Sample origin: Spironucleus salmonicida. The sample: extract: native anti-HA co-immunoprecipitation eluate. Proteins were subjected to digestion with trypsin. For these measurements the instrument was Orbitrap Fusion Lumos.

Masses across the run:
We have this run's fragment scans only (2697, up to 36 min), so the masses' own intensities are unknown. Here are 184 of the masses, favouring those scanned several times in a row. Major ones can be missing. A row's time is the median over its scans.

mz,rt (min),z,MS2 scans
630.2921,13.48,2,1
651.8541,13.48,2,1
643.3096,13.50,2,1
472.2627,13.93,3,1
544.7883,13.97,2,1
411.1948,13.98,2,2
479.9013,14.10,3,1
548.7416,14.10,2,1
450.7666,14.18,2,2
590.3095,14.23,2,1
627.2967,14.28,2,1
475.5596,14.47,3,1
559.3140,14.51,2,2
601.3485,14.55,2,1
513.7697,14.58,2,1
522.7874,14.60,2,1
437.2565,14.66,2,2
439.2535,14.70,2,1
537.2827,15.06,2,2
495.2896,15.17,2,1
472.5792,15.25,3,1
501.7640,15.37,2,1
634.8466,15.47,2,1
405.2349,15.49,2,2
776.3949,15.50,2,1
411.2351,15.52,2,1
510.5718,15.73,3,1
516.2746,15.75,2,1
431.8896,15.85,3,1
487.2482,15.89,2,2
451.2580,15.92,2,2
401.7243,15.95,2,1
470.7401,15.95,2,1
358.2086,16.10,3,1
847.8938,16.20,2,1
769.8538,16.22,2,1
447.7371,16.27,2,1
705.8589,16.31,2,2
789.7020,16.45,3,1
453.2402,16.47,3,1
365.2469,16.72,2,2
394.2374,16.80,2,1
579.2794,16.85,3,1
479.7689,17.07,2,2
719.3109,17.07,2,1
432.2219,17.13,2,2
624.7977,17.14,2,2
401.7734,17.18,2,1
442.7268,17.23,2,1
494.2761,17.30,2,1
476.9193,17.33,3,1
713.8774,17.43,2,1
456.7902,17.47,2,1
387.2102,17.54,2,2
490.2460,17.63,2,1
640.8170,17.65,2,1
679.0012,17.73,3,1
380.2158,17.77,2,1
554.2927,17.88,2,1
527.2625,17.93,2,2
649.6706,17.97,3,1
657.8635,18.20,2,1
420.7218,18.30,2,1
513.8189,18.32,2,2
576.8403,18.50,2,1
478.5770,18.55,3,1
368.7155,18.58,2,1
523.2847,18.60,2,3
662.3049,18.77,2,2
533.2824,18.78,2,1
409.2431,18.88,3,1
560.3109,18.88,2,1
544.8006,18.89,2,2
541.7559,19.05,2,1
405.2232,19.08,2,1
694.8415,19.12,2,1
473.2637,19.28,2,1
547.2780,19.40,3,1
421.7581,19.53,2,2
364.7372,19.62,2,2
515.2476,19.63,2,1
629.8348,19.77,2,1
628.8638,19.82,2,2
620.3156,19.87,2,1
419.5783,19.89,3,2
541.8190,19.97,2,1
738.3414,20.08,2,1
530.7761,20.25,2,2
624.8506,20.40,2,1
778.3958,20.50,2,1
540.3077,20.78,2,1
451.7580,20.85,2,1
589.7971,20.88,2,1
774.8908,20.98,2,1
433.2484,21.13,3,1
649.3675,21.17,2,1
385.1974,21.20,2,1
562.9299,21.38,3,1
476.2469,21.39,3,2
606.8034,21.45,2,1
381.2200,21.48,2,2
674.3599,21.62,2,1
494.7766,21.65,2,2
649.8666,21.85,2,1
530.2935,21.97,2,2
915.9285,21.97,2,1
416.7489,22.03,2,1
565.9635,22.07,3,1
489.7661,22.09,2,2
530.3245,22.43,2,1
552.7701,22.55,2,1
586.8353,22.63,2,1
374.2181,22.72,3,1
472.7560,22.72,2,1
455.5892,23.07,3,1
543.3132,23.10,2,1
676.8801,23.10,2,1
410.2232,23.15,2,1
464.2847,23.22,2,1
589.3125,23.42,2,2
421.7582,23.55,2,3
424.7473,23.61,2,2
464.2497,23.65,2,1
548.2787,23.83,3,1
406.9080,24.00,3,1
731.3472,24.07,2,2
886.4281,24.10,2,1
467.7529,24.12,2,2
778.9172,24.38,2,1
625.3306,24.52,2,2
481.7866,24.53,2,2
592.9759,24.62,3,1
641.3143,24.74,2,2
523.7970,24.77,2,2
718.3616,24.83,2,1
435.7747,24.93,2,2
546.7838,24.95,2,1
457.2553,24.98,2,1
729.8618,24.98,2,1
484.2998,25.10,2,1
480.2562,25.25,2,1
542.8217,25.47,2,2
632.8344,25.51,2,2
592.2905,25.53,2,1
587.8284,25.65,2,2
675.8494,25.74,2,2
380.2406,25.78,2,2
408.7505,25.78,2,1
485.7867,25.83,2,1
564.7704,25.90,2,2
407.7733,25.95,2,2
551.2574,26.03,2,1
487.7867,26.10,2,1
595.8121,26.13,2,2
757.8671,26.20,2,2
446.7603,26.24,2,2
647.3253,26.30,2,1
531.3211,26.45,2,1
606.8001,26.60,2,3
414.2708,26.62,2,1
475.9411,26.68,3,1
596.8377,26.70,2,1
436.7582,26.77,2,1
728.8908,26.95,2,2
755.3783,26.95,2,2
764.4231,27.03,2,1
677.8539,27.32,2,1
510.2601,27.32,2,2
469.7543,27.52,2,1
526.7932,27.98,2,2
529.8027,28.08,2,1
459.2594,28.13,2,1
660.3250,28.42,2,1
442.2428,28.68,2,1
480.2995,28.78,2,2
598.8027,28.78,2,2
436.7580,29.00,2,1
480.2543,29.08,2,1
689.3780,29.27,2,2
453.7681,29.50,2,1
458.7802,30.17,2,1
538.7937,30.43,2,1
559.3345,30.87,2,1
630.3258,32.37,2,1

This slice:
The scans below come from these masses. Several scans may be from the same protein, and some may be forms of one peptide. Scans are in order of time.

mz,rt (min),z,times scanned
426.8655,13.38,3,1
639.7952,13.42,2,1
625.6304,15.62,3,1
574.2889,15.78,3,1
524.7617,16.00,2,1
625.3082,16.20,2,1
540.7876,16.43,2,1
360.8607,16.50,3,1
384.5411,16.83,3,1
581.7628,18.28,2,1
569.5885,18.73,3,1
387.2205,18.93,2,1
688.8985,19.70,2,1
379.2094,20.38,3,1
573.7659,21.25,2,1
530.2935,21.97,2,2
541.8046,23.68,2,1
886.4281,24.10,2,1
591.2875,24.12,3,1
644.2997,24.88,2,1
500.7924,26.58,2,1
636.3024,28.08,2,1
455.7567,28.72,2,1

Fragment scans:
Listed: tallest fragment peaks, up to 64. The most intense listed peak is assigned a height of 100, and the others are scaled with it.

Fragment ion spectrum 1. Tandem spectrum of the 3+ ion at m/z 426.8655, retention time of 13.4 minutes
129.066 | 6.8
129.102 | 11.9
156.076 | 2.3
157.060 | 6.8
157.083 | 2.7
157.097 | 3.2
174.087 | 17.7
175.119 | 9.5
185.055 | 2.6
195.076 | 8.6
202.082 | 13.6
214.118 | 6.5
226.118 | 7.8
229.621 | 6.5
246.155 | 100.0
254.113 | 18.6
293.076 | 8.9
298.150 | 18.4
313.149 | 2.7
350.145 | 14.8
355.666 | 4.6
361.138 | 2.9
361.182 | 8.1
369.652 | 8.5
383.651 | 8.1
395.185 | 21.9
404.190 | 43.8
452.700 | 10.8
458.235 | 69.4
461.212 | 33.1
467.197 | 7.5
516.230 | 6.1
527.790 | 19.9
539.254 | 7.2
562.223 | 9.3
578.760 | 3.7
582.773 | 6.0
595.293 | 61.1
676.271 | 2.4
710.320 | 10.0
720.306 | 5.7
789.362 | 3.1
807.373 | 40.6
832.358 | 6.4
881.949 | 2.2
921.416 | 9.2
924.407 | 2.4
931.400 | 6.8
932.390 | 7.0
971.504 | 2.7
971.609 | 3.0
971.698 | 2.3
Identified fragments:
* 129.102 = int GV-28
* 157.097 = int GV
* 174.087 = a2
* 175.119 = y1
* 185.055 = b2-17
* 202.082 = b2
* 214.118 = int VN
* 229.621 = y4^2
* 246.155 = y2
* 298.150 = y5^2
* 350.145 = int PDH
* 355.666 = y6^2
* 361.182 = y3
* 395.185 = y7-18^2
* 404.190 = y7^2
* 452.700 = y8-17^2
* 458.235 = y4
* 461.212 = y8^2
* 539.254 = y10^2
* 562.223 = int PDHPD
* 582.773 = y11^2
* 595.293 = y5
* 710.320 = y6
* 789.362 = y7-18
* 807.373 = y7
* 921.416 = y8
Putative peptide: NSGVNPDHPDAR, probability 99%
Protein: Pyruvate-flavodoxin oxidoreductase 2 (SS50377_18347, K7R5F6)

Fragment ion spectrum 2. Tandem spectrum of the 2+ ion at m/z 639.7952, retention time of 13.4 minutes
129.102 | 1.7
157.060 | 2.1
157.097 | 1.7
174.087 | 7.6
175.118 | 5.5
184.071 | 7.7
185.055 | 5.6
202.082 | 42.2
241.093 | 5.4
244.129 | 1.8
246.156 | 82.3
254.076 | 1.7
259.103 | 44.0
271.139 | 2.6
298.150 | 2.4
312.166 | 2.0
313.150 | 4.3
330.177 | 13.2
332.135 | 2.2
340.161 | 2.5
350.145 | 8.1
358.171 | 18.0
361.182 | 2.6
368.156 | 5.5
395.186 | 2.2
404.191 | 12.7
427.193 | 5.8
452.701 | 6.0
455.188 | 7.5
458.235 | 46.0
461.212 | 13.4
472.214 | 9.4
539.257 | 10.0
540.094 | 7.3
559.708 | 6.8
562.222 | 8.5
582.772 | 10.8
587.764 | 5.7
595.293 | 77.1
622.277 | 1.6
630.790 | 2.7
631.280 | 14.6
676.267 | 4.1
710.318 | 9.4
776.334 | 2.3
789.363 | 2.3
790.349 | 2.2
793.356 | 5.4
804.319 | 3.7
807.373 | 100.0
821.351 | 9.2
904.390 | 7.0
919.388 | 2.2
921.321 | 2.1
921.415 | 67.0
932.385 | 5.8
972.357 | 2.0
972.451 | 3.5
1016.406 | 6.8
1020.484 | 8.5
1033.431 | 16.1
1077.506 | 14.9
The same neutral mass as scan 1, at another charge and at about the same time. Shared peaks include scan 1's y5, y6, y7, y7^2, y8, y8^2, y10^2 and y11^2.
Identified fragments:
* 129.102 = int GV-28
* 157.097 = int GV
* 174.087 = a2
* 175.118 = y1
* 184.071 = b2-18
* 185.055 = b2-17
* 202.082 = b2
* 241.093 = b3-18
* 244.129 = int SGV
* 246.156 = y2
* 259.103 = b3
* 271.139 = int GVN
* 330.177 = a4
* 340.161 = b4-18
* 350.145 = int PDH
* 358.171 = b4
* 361.182 = y3
* 395.186 = y7-18^2
* 404.191 = y7^2
* 452.701 = y8-17^2
* 455.188 = b5-17
* 458.235 = y4
* 461.212 = y8^2
* 472.214 = b5
* 539.257 = y10^2
* 562.222 = int PDHPD
* 582.772 = y11^2
* 595.293 = y5
* 630.790 = precursor-18^2
* 631.280 = precursor-17^2
* 710.318 = y6
* 789.363 = y7-18
* 790.349 = y7-17
* 793.356 = a8
* 804.319 = b8-17
* 807.373 = y7
* 821.351 = b8
* 904.390 = y8-17
* 921.415 = y8
* 1016.406 = b10-17
* 1020.484 = y9
* 1033.431 = b10
* 1077.506 = y10
Putative peptide: NSGVNPDHPDAR, probability 99%
Protein: Pyruvate-flavodoxin oxidoreductase 2 (SS50377_18347, K7R5F6)

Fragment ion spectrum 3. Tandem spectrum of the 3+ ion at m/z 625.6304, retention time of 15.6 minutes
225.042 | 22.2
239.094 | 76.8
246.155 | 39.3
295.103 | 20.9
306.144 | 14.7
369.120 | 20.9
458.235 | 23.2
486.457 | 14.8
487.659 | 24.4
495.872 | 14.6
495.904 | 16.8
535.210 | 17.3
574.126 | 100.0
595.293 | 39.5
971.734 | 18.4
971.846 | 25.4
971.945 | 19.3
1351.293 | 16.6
Compared with scan 2, this peptide measures about 596.29 Da heavier. The peaks in common include that scan's y2, y4 and y5.
Identified fragments:
* 246.155 = y2
* 306.144 = b3
* 458.235 = y4
* 595.293 = y5
Putative peptide: YAAYKNSGVNPDHPDAR, probability 90%
Protein: Pyruvate-flavodoxin oxidoreductase 2 (SS50377_18347, K7R5F6)

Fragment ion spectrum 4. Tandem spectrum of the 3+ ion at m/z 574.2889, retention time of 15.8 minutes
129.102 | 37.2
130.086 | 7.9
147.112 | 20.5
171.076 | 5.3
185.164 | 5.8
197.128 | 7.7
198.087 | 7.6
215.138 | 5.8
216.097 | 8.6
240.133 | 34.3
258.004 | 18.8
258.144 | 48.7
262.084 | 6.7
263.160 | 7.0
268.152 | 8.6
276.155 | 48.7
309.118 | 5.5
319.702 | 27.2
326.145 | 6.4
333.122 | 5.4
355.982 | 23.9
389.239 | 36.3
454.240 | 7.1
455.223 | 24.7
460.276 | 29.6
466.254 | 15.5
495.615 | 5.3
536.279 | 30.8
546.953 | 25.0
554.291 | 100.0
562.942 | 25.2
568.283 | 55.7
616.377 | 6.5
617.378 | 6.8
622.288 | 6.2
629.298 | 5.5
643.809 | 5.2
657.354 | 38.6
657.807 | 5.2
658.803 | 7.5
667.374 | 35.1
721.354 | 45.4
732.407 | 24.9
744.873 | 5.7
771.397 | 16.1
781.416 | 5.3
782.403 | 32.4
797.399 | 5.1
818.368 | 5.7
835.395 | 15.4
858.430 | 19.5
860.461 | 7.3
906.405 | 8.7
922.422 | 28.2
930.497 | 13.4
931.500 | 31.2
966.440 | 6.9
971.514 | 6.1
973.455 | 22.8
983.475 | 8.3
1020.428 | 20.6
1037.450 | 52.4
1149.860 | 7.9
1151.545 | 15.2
Identified fragments:
* 129.102 = y1-18
* 130.086 = y1-17
* 147.112 = y1
* 198.087 = b2-18
* 216.097 = b2
* 258.144 = y2-18
* 262.084 = int NM[Oxidation]
* 276.155 = y2
* 326.145 = b3-18
* 333.122 = int M[Oxidation]NA
* 389.239 = y3
* 454.240 = b4-18
* 455.223 = b4-17
* 460.276 = y4
* 554.291 = b5-17
* 568.283 = precursor-18^3
* 622.288 = b11-18^2
* 657.354 = y6-64
* 657.807 = b12-18^2
* 667.374 = b6-17
* 721.354 = y6
* 744.873 = y13-17^2
* 771.397 = y7-64
* 781.416 = b7-18
* 782.403 = b7-17
* 818.368 = y7-17
* 835.395 = y7
* 858.430 = y8-64
* 922.422 = y8
* 973.455 = y9-64
* 983.475 = b9-17
* 1020.428 = y9-17
* 1037.450 = y9
Putative peptide: QSQKVIDSNM[Oxidation]NAIEK, probability 99%
Protein: Pyruvate-flavodoxin oxidoreductase 2 (SS50377_18347, K7R5F6)

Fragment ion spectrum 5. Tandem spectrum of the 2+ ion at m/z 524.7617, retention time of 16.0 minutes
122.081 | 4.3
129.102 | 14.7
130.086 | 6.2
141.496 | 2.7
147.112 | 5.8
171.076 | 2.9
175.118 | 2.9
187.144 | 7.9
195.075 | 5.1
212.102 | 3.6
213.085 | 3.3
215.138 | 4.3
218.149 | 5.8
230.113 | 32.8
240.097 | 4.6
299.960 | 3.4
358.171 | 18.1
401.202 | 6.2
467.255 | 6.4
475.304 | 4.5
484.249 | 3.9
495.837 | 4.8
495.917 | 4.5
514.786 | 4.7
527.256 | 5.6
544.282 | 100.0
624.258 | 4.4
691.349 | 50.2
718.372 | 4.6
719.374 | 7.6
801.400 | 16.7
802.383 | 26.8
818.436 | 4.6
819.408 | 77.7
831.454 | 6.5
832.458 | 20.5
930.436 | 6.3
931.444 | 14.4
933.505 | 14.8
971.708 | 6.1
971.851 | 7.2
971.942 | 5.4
Identified fragments:
* 175.118 = y1
* 212.102 = b2-18
* 213.085 = b2-17
* 230.113 = b2
* 358.171 = b3
* 401.202 = y7-18^2
* 527.256 = y5-17
* 544.282 = y5
* 691.349 = y6
* 801.400 = y7-18
* 802.383 = y7-17
* 819.408 = y7
* 930.436 = y8-17
Putative peptide: TQQFPNTGR, probability 99%
Protein: Uncharacterized protein (SS50377_11129, V6M590)

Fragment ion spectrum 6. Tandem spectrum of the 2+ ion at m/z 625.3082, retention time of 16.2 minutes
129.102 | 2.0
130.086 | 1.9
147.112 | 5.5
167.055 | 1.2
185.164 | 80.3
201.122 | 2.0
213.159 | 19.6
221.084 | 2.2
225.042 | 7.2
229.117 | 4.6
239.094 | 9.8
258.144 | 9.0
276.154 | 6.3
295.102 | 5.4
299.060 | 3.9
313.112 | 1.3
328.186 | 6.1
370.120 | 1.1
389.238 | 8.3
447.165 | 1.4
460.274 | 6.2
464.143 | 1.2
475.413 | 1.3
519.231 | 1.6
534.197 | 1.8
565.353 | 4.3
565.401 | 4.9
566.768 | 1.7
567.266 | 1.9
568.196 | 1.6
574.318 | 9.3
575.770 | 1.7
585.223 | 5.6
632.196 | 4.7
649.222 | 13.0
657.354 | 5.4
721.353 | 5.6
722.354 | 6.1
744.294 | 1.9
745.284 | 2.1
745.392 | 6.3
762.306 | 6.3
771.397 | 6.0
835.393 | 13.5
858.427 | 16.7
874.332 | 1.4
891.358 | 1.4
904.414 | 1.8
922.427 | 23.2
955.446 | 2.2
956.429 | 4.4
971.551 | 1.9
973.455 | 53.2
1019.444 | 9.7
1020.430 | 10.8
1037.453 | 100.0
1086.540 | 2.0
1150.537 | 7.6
Compared with scan 4, the neutral mass is about 471.24 Da lighter. Shared peaks include that scan's y1, y2, y3, y4, y6, y7, y8 and y9.
Identified fragments:
* 129.102 = y1-18
* 130.086 = y1-17
* 147.112 = y1
* 185.164 = a2
* 201.122 = int ID-28
* 213.159 = b2
* 229.117 = int ID
* 258.144 = y2-18
* 276.154 = y2
* 328.186 = b3
* 389.238 = y3
* 447.165 = int NM[Oxidation]NA
* 460.274 = y4
* 464.143 = int DSNM[Oxidation]
* 519.231 = y9^2
* 566.768 = y10-18^2
* 567.266 = y10-18^2 iso1
* 574.318 = y5
* 575.770 = y10^2
* 657.354 = y6-64
* 721.353 = y6
* 771.397 = y7-64
* 835.393 = y7
* 858.427 = y8-64
* 904.414 = y8-18
* 922.427 = y8
* 973.455 = y9-64
* 1019.444 = y9-18
* 1020.430 = y9-17
* 1037.453 = y9
* 1086.540 = y10-64
* 1150.537 = y10
Putative peptide: VIDSNM[Oxidation]NAIEK, probability 99%
Protein: Pyruvate-flavodoxin oxidoreductase 2 (SS50377_18347, K7R5F6)

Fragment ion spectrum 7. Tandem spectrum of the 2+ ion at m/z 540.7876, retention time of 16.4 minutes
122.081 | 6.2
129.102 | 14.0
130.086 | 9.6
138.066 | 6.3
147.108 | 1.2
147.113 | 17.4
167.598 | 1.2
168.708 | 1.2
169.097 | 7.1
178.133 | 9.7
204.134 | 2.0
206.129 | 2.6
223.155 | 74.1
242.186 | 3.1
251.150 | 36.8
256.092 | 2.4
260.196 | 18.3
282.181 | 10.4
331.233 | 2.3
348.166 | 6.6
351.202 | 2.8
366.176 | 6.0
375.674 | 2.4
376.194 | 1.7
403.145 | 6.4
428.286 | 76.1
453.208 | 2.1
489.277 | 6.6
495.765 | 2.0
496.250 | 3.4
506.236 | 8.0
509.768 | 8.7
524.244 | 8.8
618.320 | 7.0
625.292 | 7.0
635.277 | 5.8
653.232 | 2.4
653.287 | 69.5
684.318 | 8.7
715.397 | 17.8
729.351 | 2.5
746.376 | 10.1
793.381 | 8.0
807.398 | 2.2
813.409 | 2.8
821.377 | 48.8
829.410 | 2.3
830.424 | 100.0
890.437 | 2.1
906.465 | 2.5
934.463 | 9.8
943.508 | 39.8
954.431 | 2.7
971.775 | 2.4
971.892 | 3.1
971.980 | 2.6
Identified fragments:
* 129.102 = y1-18
* 130.086 = y1-17
* 147.113 = y1
* 169.097 = int PA
* 223.155 = a2
* 242.186 = y2-18
* 251.150 = b2
* 260.196 = y2
* 282.181 = int PAL
* 331.233 = y3
* 348.166 = b3-18
* 366.176 = b3
* 375.674 = b7^2
* 403.145 = int DSAE
* 428.286 = y4
* 453.208 = b4
* 496.250 = a5
* 506.236 = b5-18
* 524.244 = b5
* 625.292 = a6
* 635.277 = b6-18
* 653.287 = b6
* 715.397 = y7
* 793.381 = a8
* 821.377 = b8
* 830.424 = y8
* 906.465 = a9
* 934.463 = b9
* 943.508 = y9
Putative peptide: HIDSAEPALK, probability 99%
Protein: Pyruvate-flavodoxin oxidoreductase 2 (SS50377_18347, K7R5F6)

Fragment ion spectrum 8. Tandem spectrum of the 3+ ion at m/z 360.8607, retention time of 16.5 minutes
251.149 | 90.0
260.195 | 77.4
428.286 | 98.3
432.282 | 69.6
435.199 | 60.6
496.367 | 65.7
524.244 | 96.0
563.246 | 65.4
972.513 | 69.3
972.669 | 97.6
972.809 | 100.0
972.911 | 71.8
The same neutral mass as scan 7, at another charge and at about the same time. Shared peaks include that scan's b2, b5, y2 and y4.
Identified fragments:
* 251.149 = b2
* 260.195 = y2
* 428.286 = y4
* 435.199 = b4-18
* 524.244 = b5
Putative peptide: HIDSAEPALK, probability 90%
Protein: Pyruvate-flavodoxin oxidoreductase 2 (SS50377_18347, K7R5F6)

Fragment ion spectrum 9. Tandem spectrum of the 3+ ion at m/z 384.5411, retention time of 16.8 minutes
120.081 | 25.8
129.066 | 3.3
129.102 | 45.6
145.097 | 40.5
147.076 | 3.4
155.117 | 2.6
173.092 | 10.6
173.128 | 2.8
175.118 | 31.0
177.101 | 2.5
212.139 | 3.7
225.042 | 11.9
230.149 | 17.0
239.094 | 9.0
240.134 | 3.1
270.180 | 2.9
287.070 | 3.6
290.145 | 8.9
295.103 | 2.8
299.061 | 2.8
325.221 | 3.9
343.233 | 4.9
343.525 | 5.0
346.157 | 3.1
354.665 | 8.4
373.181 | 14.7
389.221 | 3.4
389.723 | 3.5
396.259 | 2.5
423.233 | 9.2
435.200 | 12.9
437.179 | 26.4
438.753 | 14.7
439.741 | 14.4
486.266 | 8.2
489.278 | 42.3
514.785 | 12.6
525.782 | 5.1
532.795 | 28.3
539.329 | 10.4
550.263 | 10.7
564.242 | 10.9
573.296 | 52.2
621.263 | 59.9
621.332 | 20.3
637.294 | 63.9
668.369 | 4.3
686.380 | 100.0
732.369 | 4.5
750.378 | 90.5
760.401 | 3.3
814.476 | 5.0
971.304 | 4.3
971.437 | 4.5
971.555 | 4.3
Identified fragments:
* 145.097 = a2
* 173.092 = b2
* 175.118 = y1
* 290.145 = y2
* 325.221 = int TKL-18
* 343.233 = int TKL
* 373.181 = y3-64
* 437.179 = y3
* 439.741 = y7^2
* 486.266 = y4-64
* 525.782 = y9^2
* 550.263 = y4
* 573.296 = y5-64
* 637.294 = y5
* 686.380 = y6-64
* 732.369 = y6-18
* 750.378 = y6
* 814.476 = y7-64
Putative peptide: TATKLSIM[Oxidation]DR, probability 99%
Protein: Pyruvate-flavodoxin oxidoreductase 2 (SS50377_18347, K7R5F6)

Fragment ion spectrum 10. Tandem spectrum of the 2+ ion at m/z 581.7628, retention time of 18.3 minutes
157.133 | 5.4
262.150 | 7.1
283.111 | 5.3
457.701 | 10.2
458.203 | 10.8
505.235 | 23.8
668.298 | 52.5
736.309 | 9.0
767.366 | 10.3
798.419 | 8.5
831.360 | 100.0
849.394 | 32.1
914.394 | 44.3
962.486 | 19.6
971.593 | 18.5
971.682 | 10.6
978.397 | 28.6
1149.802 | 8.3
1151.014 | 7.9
Identified fragments:
* 157.133 = a2
* 262.150 = y2
* 505.235 = y4
* 668.298 = y5
* 831.360 = y6
* 914.394 = y7-64
* 978.397 = y7
Putative peptide: ALM[Oxidation]YYNESR, probability 99%
Protein: Uncharacterized protein (SS50377_11129, V6M590)

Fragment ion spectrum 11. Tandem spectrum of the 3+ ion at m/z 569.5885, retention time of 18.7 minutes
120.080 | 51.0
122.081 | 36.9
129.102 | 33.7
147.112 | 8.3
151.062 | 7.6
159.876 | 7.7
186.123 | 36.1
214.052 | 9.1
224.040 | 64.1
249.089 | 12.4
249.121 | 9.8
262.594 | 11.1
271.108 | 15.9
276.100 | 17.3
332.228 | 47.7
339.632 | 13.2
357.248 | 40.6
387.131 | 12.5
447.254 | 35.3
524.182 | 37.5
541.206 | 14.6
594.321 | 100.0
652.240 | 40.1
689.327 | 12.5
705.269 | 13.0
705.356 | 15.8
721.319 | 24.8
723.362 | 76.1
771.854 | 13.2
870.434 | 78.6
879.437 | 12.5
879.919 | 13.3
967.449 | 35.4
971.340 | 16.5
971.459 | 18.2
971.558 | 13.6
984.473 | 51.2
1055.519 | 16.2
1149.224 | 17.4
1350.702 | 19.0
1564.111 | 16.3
Identified fragments:
* 120.080 = imm(F)
* 129.102 = y1-18
* 147.112 = y1
* 186.123 = int GK
* 249.089 = b2
* 276.100 = int M[Oxidation]Q
* 332.228 = y3
* 447.254 = y4
* 524.182 = b4
* 594.321 = y5
* 652.240 = b5
* 705.269 = b6-18
* 705.356 = y6-18
* 721.319 = y12-17^2
* 723.362 = y6
* 870.434 = y7
* 967.449 = y8-17
* 984.473 = y8
* 1055.519 = y9
Putative peptide: TM[Oxidation]QM[Oxidation]QANFEFDGKK, probability 99%
Protein: Pyruvate-flavodoxin oxidoreductase 2 (SS50377_18347, K7R5F6)

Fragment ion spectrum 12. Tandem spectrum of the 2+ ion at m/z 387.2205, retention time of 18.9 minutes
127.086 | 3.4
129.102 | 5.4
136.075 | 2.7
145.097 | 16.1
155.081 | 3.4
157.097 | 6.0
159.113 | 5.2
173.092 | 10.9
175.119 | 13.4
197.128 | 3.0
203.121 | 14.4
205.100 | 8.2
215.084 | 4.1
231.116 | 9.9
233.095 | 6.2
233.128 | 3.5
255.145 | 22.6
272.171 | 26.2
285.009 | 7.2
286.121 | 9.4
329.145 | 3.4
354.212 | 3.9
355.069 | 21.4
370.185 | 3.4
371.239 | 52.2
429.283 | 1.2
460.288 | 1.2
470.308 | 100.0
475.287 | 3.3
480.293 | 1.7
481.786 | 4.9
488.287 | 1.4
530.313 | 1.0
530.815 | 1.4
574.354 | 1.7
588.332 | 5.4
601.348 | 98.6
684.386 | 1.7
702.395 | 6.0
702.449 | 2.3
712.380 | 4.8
Identified fragments:
* 145.097 = a2
* 155.081 = b2-18
* 173.092 = b2
* 175.119 = y1
* 197.128 = int VP
* 203.121 = int MV-28
* 205.100 = int TM-28
* 215.084 = int TM-18
* 231.116 = int MV
* 233.095 = int TM
* 255.145 = y2-17
* 272.171 = y2
* 286.121 = b3-18
* 354.212 = y3-17
* 371.239 = y3
* 470.308 = y4
* 601.348 = y5
* 684.386 = y6-18
* 702.395 = y6
Putative peptide: ATMVVPR, probability 99%
Protein: Uncharacterized protein (SS50377_11129, V6M590)

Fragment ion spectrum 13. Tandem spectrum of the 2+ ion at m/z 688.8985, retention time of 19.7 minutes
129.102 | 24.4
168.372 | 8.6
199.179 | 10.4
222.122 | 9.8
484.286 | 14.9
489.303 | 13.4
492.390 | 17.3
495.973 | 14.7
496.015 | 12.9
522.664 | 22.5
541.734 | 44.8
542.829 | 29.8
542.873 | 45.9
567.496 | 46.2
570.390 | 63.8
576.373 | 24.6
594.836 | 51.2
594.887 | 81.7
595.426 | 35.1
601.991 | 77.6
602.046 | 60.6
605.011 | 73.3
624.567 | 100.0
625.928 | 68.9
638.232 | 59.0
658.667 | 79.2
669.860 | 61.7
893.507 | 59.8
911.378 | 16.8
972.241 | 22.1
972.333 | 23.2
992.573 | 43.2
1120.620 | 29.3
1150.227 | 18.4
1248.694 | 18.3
Identified fragments:
* 129.102 = y1-18
* 484.286 = b4
* 489.303 = y4
* 893.507 = y7
* 992.573 = y8
* 1120.620 = y9
* 1248.694 = y10
Putative peptide: KQQVYLQQTLK, probability 90%
Protein: Uncharacterized protein (SS50377_11129, V6M590)

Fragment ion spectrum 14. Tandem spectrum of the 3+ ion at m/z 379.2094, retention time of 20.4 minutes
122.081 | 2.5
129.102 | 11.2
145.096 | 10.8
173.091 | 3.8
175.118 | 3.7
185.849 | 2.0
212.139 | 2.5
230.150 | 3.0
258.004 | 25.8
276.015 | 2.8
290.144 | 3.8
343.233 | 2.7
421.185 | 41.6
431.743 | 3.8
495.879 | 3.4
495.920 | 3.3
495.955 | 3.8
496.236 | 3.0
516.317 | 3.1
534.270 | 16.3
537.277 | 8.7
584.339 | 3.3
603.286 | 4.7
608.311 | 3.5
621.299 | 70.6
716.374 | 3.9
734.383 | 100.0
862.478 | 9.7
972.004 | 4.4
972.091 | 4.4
Against scan 9, this peptide measures about 16.00 Da lighter. Recurring here: that scan's b2, y1 and y2. Shifted by that mass, divided by the ion's charge: scan 9's y3 to 421.185, y4 to 534.270, y5 to 621.299, y6 to 734.383, y7^2 to 431.743.
Identified fragments:
* 145.096 = a2
* 173.091 = b2
* 175.118 = y1
* 212.139 = int TK-18
* 230.150 = int TK
* 290.144 = y2
* 343.233 = int TKL
* 421.185 = y3
* 431.743 = y7^2
* 534.270 = y4
* 584.339 = b6-18
* 603.286 = y5-18
* 621.299 = y5
* 716.374 = y6-18
* 734.383 = y6
* 862.478 = y7
Putative peptide: TATKLSIMDR, probability 99%
Protein: Pyruvate-flavodoxin oxidoreductase 2 (SS50377_18347, K7R5F6)

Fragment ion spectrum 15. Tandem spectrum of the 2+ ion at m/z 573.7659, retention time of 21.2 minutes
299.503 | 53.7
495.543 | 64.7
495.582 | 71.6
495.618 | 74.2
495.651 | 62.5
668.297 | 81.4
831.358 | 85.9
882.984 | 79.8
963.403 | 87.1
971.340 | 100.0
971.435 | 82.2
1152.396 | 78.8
Identified fragments:
* 668.297 = y5
* 831.358 = y6
Putative peptide: ALMYYNESR, probability 90%
Protein: Uncharacterized protein (SS50377_11129, V6M590)

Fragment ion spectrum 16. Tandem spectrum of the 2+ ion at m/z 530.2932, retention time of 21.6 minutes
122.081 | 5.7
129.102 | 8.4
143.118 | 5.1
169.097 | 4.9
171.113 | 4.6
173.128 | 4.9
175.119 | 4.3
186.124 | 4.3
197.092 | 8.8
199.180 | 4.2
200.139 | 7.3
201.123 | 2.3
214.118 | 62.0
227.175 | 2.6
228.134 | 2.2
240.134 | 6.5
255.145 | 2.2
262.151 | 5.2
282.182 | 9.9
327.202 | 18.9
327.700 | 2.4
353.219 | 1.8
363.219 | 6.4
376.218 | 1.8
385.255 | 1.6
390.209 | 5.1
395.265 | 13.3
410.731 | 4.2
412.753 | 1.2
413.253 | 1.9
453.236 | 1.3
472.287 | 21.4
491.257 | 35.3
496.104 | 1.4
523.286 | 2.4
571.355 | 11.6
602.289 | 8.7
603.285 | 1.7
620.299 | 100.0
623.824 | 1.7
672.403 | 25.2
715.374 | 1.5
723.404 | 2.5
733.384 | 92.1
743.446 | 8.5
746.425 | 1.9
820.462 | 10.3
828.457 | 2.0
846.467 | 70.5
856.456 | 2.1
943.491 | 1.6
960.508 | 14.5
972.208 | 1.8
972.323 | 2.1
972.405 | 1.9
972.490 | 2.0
Identified fragments:
* 175.119 = y1
* 186.124 = a2
* 197.092 = b2-17
* 199.180 = int LL-28
* 200.139 = int NL-28
* 214.118 = b2
* 227.175 = int LL
* 228.134 = int NL
* 262.151 = y2
* 327.202 = b3
* 390.209 = y3
* 491.257 = y4
* 602.289 = y5-18
* 620.299 = y5
* 715.374 = y6-18
* 733.384 = y6
* 828.457 = y7-18
* 846.467 = y7
* 943.491 = y8-17
* 960.508 = y8
Putative peptide: VNLLETQSR, probability 99%
Protein: Uncharacterized protein (SS50377_11129, V6M590)

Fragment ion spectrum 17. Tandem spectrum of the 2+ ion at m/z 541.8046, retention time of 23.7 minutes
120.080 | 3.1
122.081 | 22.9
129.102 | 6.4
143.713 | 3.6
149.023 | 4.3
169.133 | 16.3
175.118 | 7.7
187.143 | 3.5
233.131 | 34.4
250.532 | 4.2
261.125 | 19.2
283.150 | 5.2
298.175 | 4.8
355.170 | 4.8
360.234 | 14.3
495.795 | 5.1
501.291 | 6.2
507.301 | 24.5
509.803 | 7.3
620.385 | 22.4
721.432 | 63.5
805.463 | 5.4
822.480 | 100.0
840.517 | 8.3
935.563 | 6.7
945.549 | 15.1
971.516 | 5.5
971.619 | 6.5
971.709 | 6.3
Identified fragments:
* 120.080 = imm(F)
* 175.118 = y1
* 233.131 = a2
* 261.125 = b2
* 298.175 = b3-64
* 360.234 = y3
* 507.301 = y4
* 509.803 = precursor-64^2
* 620.385 = y5
* 721.432 = y6
* 822.480 = y7
* 935.563 = y8
Putative peptide: M[Oxidation]LTTLFGKR, probability 99%
Protein: Pyruvate-flavodoxin oxidoreductase 2 (SS50377_18347, K7R5F6)

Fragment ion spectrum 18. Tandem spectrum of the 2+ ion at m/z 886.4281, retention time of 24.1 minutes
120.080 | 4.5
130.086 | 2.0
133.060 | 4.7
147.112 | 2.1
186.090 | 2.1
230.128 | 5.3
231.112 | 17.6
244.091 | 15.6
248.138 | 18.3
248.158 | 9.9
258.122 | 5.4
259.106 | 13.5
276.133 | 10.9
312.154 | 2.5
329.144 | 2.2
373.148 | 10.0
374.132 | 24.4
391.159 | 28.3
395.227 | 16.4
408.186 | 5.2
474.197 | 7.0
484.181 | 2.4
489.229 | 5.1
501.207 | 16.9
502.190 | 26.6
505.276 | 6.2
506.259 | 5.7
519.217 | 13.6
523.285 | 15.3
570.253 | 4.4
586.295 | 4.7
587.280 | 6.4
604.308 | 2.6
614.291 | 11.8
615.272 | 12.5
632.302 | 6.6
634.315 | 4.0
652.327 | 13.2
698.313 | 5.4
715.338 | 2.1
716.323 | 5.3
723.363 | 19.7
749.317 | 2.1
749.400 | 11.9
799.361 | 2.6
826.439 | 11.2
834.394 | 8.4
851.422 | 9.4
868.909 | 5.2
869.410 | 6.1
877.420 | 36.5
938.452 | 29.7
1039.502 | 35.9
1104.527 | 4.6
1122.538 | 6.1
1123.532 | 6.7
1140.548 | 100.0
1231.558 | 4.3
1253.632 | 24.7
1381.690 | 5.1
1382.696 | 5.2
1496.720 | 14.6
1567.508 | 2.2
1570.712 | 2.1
Identified fragments:
* 120.080 = imm(F)
* 130.086 = y1-17
* 147.112 = y1
* 244.091 = int DQ
* 248.138 = a2
* 248.158 = y2
* 258.122 = b2-18
* 259.106 = b2-17
* 276.133 = b2
* 329.144 = int QAE
* 373.148 = b3-18
* 374.132 = b3-17
* 391.159 = b3
* 395.227 = y3
* 501.207 = b4-18
* 502.190 = b4-17
* 505.276 = y4-18
* 506.259 = y4-17
* 519.217 = b4
* 523.285 = y4
* 604.308 = a5
* 614.291 = b5-18
* 615.272 = b5-17
* 632.302 = b5
* 634.315 = y5-18
* 652.327 = y5
* 715.338 = b6-18
* 716.323 = b6-17
* 723.363 = y6
* 834.394 = b7
* 851.422 = y7
* 877.420 = precursor-18^2
* 938.452 = y8
* 1039.502 = y9
* 1122.538 = y10-18
* 1123.532 = y10-17
* 1140.548 = y10
* 1231.558 = b11-18
* 1253.632 = y11
* 1381.690 = y12
* 1382.696 = y12 iso1
* 1496.720 = y13
Putative peptide: QFDQITTSQAEQFTK, probability 99%
Protein: Pyruvate-flavodoxin oxidoreductase 2 (SS50377_18347, K7R5F6)

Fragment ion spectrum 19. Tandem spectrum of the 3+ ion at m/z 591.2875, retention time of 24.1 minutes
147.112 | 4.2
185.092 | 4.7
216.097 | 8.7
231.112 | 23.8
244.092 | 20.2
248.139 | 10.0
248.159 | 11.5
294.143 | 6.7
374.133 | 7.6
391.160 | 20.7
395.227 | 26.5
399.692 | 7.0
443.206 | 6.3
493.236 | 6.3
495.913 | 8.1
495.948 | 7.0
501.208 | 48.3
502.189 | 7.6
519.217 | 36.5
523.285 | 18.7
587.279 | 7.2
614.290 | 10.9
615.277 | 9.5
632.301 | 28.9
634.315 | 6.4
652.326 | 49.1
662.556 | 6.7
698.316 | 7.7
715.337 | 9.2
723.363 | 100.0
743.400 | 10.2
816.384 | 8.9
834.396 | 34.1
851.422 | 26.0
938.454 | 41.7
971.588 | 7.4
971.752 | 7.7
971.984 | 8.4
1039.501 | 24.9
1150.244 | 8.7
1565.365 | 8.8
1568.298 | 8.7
Same neutral mass as scan 18, at another charge and at about the same time. Recurring here: that scan's y2, y3, y4, y5, y6, y7, y8 and y9.
Identified fragments:
* 147.112 = y1
* 216.097 = int SQ
* 244.092 = int DQ
* 248.139 = a2
* 248.159 = y2
* 374.133 = b3-17
* 391.160 = b3
* 395.227 = y3
* 501.208 = b4-18
* 502.189 = b4-17
* 519.217 = b4
* 523.285 = y4
* 614.290 = b5-18
* 615.277 = b5-17
* 632.301 = b5
* 634.315 = y5-18
* 652.326 = y5
* 715.337 = b6-18
* 723.363 = y6
* 816.384 = b7-18
* 834.396 = b7
* 851.422 = y7
* 938.454 = y8
* 1039.501 = y9
Putative peptide: QFDQITTSQAEQFTK, probability 99%
Protein: Pyruvate-flavodoxin oxidoreductase 2 (SS50377_18347, K7R5F6)

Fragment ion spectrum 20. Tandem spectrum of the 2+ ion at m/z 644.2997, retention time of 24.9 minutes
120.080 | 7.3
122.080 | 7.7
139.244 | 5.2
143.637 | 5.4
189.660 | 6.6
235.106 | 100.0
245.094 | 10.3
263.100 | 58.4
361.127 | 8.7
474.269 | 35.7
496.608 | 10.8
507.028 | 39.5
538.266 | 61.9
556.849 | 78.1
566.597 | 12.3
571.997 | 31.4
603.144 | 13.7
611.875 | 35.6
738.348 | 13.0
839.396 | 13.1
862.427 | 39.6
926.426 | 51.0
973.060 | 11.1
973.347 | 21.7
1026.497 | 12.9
Identified fragments:
* 120.080 = imm(F)
* 235.106 = a2
* 245.094 = b2-18
* 263.100 = b2
* 474.269 = y4-64
* 538.266 = y4
* 738.348 = y6
* 839.396 = y7
* 862.427 = y8-64
* 926.426 = y8
Putative peptide: DFVSTAEPM[Oxidation]FK, probability 99%
Protein: Pyruvate-flavodoxin oxidoreductase 2 (SS50377_18347, K7R5F6)

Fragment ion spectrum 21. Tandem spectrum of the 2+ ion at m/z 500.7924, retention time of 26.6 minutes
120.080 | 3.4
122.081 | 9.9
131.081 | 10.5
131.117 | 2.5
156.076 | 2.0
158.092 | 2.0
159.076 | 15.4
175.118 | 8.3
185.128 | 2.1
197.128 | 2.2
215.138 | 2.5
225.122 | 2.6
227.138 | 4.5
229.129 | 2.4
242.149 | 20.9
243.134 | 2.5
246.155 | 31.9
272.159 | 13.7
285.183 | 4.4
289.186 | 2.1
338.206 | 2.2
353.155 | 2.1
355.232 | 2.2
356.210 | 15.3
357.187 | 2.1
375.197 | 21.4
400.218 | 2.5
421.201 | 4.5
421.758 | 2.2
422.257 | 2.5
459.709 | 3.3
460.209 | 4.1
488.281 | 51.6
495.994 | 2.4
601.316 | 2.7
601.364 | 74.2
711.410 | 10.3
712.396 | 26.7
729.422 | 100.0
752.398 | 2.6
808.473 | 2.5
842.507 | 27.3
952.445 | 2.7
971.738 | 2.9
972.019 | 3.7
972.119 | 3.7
Identified fragments:
* 131.081 = a2
* 158.092 = y1-17
* 159.076 = b2
* 175.118 = y1
* 185.128 = int AI
* 215.138 = int LE-28
* 225.122 = int LE-18
* 229.129 = y2-17
* 242.149 = int IQ
* 243.134 = int LE
* 246.155 = y2
* 272.159 = b3
* 355.232 = int IQL
* 356.210 = y6-18^2
* 357.187 = y3-18
* 375.197 = y3
* 400.218 = b4
* 421.758 = y7^2
* 488.281 = y4
* 601.364 = y5
* 711.410 = y6-18
* 712.396 = y6-17
* 729.422 = y6
* 842.507 = y7
Putative peptide: SAIQLLEAR, probability 99%
Protein: Uncharacterized protein (SS50377_11129, V6M590)

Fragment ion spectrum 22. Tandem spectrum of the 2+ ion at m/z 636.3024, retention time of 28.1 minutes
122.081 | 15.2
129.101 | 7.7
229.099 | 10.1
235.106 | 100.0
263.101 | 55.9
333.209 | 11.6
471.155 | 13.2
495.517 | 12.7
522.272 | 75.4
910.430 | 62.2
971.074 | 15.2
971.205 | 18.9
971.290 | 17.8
Compared with scan 20, the neutral mass is about 15.99 Da lighter. The peaks in common include scan 20's b2. Moved by the same mass: scan 20's y4 to 522.272, y8 to 910.430.
Identified fragments:
* 129.101 = y1-18
* 229.099 = int PM
* 235.106 = a2
* 263.101 = b2
* 522.272 = y4
* 910.430 = y8
Putative peptide: DFVSTAEPMFK, probability 90%
Protein: Pyruvate-flavodoxin oxidoreductase 2 (SS50377_18347, K7R5F6)

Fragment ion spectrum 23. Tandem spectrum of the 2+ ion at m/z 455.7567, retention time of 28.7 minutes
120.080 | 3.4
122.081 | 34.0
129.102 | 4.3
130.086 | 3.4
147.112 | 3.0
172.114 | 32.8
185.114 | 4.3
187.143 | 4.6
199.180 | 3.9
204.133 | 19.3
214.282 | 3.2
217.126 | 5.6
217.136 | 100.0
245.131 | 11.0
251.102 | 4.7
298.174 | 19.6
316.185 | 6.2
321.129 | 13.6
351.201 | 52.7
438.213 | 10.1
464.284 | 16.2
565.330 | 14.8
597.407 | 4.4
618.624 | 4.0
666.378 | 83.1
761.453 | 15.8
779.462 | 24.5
Identified fragments:
* 120.080 = imm(F)
* 129.102 = y1-18
* 130.086 = y1-17
* 147.112 = y1
* 204.133 = y2
* 217.136 = a2
* 245.131 = b2
* 298.174 = int LTT-18
* 316.185 = int LTT
* 351.201 = y3
* 464.284 = y4
* 565.330 = y5
* 666.378 = y6
* 761.453 = y7-18
* 779.462 = y7
Putative peptide: MLTTLFGK, probability 99%
Protein: Pyruvate-flavodoxin oxidoreductase 2 (SS50377_18347, K7R5F6)

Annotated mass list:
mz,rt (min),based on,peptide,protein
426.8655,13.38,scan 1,NSGVNPDHPDAR,Pyruvate-flavodoxin oxidoreductase 2 (K7R5F6)
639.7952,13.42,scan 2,NSGVNPDHPDAR,Pyruvate-flavodoxin oxidoreductase 2 (K7R5F6)
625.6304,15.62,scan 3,YAAYKNSGVNPDHPDAR,Pyruvate-flavodoxin oxidoreductase 2 (K7R5F6)
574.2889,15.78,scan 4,QSQKVIDSNM[Oxidation]NAIEK,Pyruvate-flavodoxin oxidoreductase 2 (K7R5F6)
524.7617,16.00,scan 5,TQQFPNTGR,Uncharacterized protein (V6M590)
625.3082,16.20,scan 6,VIDSNM[Oxidation]NAIEK,Pyruvate-flavodoxin oxidoreductase 2 (K7R5F6)
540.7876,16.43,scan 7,HIDSAEPALK,Pyruvate-flavodoxin oxidoreductase 2 (K7R5F6)
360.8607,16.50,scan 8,HIDSAEPALK,Pyruvate-flavodoxin oxidoreductase 2 (K7R5F6)
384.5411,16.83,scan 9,TATKLSIM[Oxidation]DR,Pyruvate-flavodoxin oxidoreductase 2 (K7R5F6)
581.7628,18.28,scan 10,ALM[Oxidation]YYNESR,Uncharacterized protein (V6M590)
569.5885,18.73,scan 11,TM[Oxidation]QM[Oxidation]QANFEFDGKK,Pyruvate-flavodoxin oxidoreductase 2 (K7R5F6)
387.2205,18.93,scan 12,ATMVVPR,Uncharacterized protein (V6M590)
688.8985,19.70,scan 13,KQQVYLQQTLK,Uncharacterized protein (V6M590)
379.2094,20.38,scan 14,TATKLSIMDR,Pyruvate-flavodoxin oxidoreductase 2 (K7R5F6)
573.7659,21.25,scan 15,ALMYYNESR,Uncharacterized protein (V6M590)
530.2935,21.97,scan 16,VNLLETQSR,Uncharacterized protein (V6M590)
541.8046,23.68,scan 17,M[Oxidation]LTTLFGKR,Pyruvate-flavodoxin oxidoreductase 2 (K7R5F6)
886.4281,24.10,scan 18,QFDQITTSQAEQFTK,Pyruvate-flavodoxin oxidoreductase 2 (K7R5F6)
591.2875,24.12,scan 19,QFDQITTSQAEQFTK,Pyruvate-flavodoxin oxidoreductase 2 (K7R5F6)
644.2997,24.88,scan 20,DFVSTAEPM[Oxidation]FK,Pyruvate-flavodoxin oxidoreductase 2 (K7R5F6)
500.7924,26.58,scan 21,SAIQLLEAR,Uncharacterized protein (V6M590)
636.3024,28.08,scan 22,DFVSTAEPMFK,Pyruvate-flavodoxin oxidoreductase 2 (K7R5F6)
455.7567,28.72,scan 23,MLTTLFGK,Pyruvate-flavodoxin oxidoreductase 2 (K7R5F6)

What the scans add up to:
- Scans 1, 2, 3, 4, 6, 7, 8, 9, 11, 14, 17, 18, 19, 20, 22 and 23: 11 peptides of Pyruvate-flavodoxin oxidoreductase 2 (SS50377_18347, K7R5F6). These scans cover residues 197-213, 314-323, 326-336, 445-458, 592-606, 657-671, 823-831 and 897-906 of its 1164 residues.
- Scans 5, 10, 12, 13, 15, 16 and 21: 6 peptides of Uncharacterized protein (SS50377_11129, V6M590). These scans cover residues 23-31, 516-526, 964-970, 1006-1014, 1084-1092 and 1173-1181 of its 1213 residues.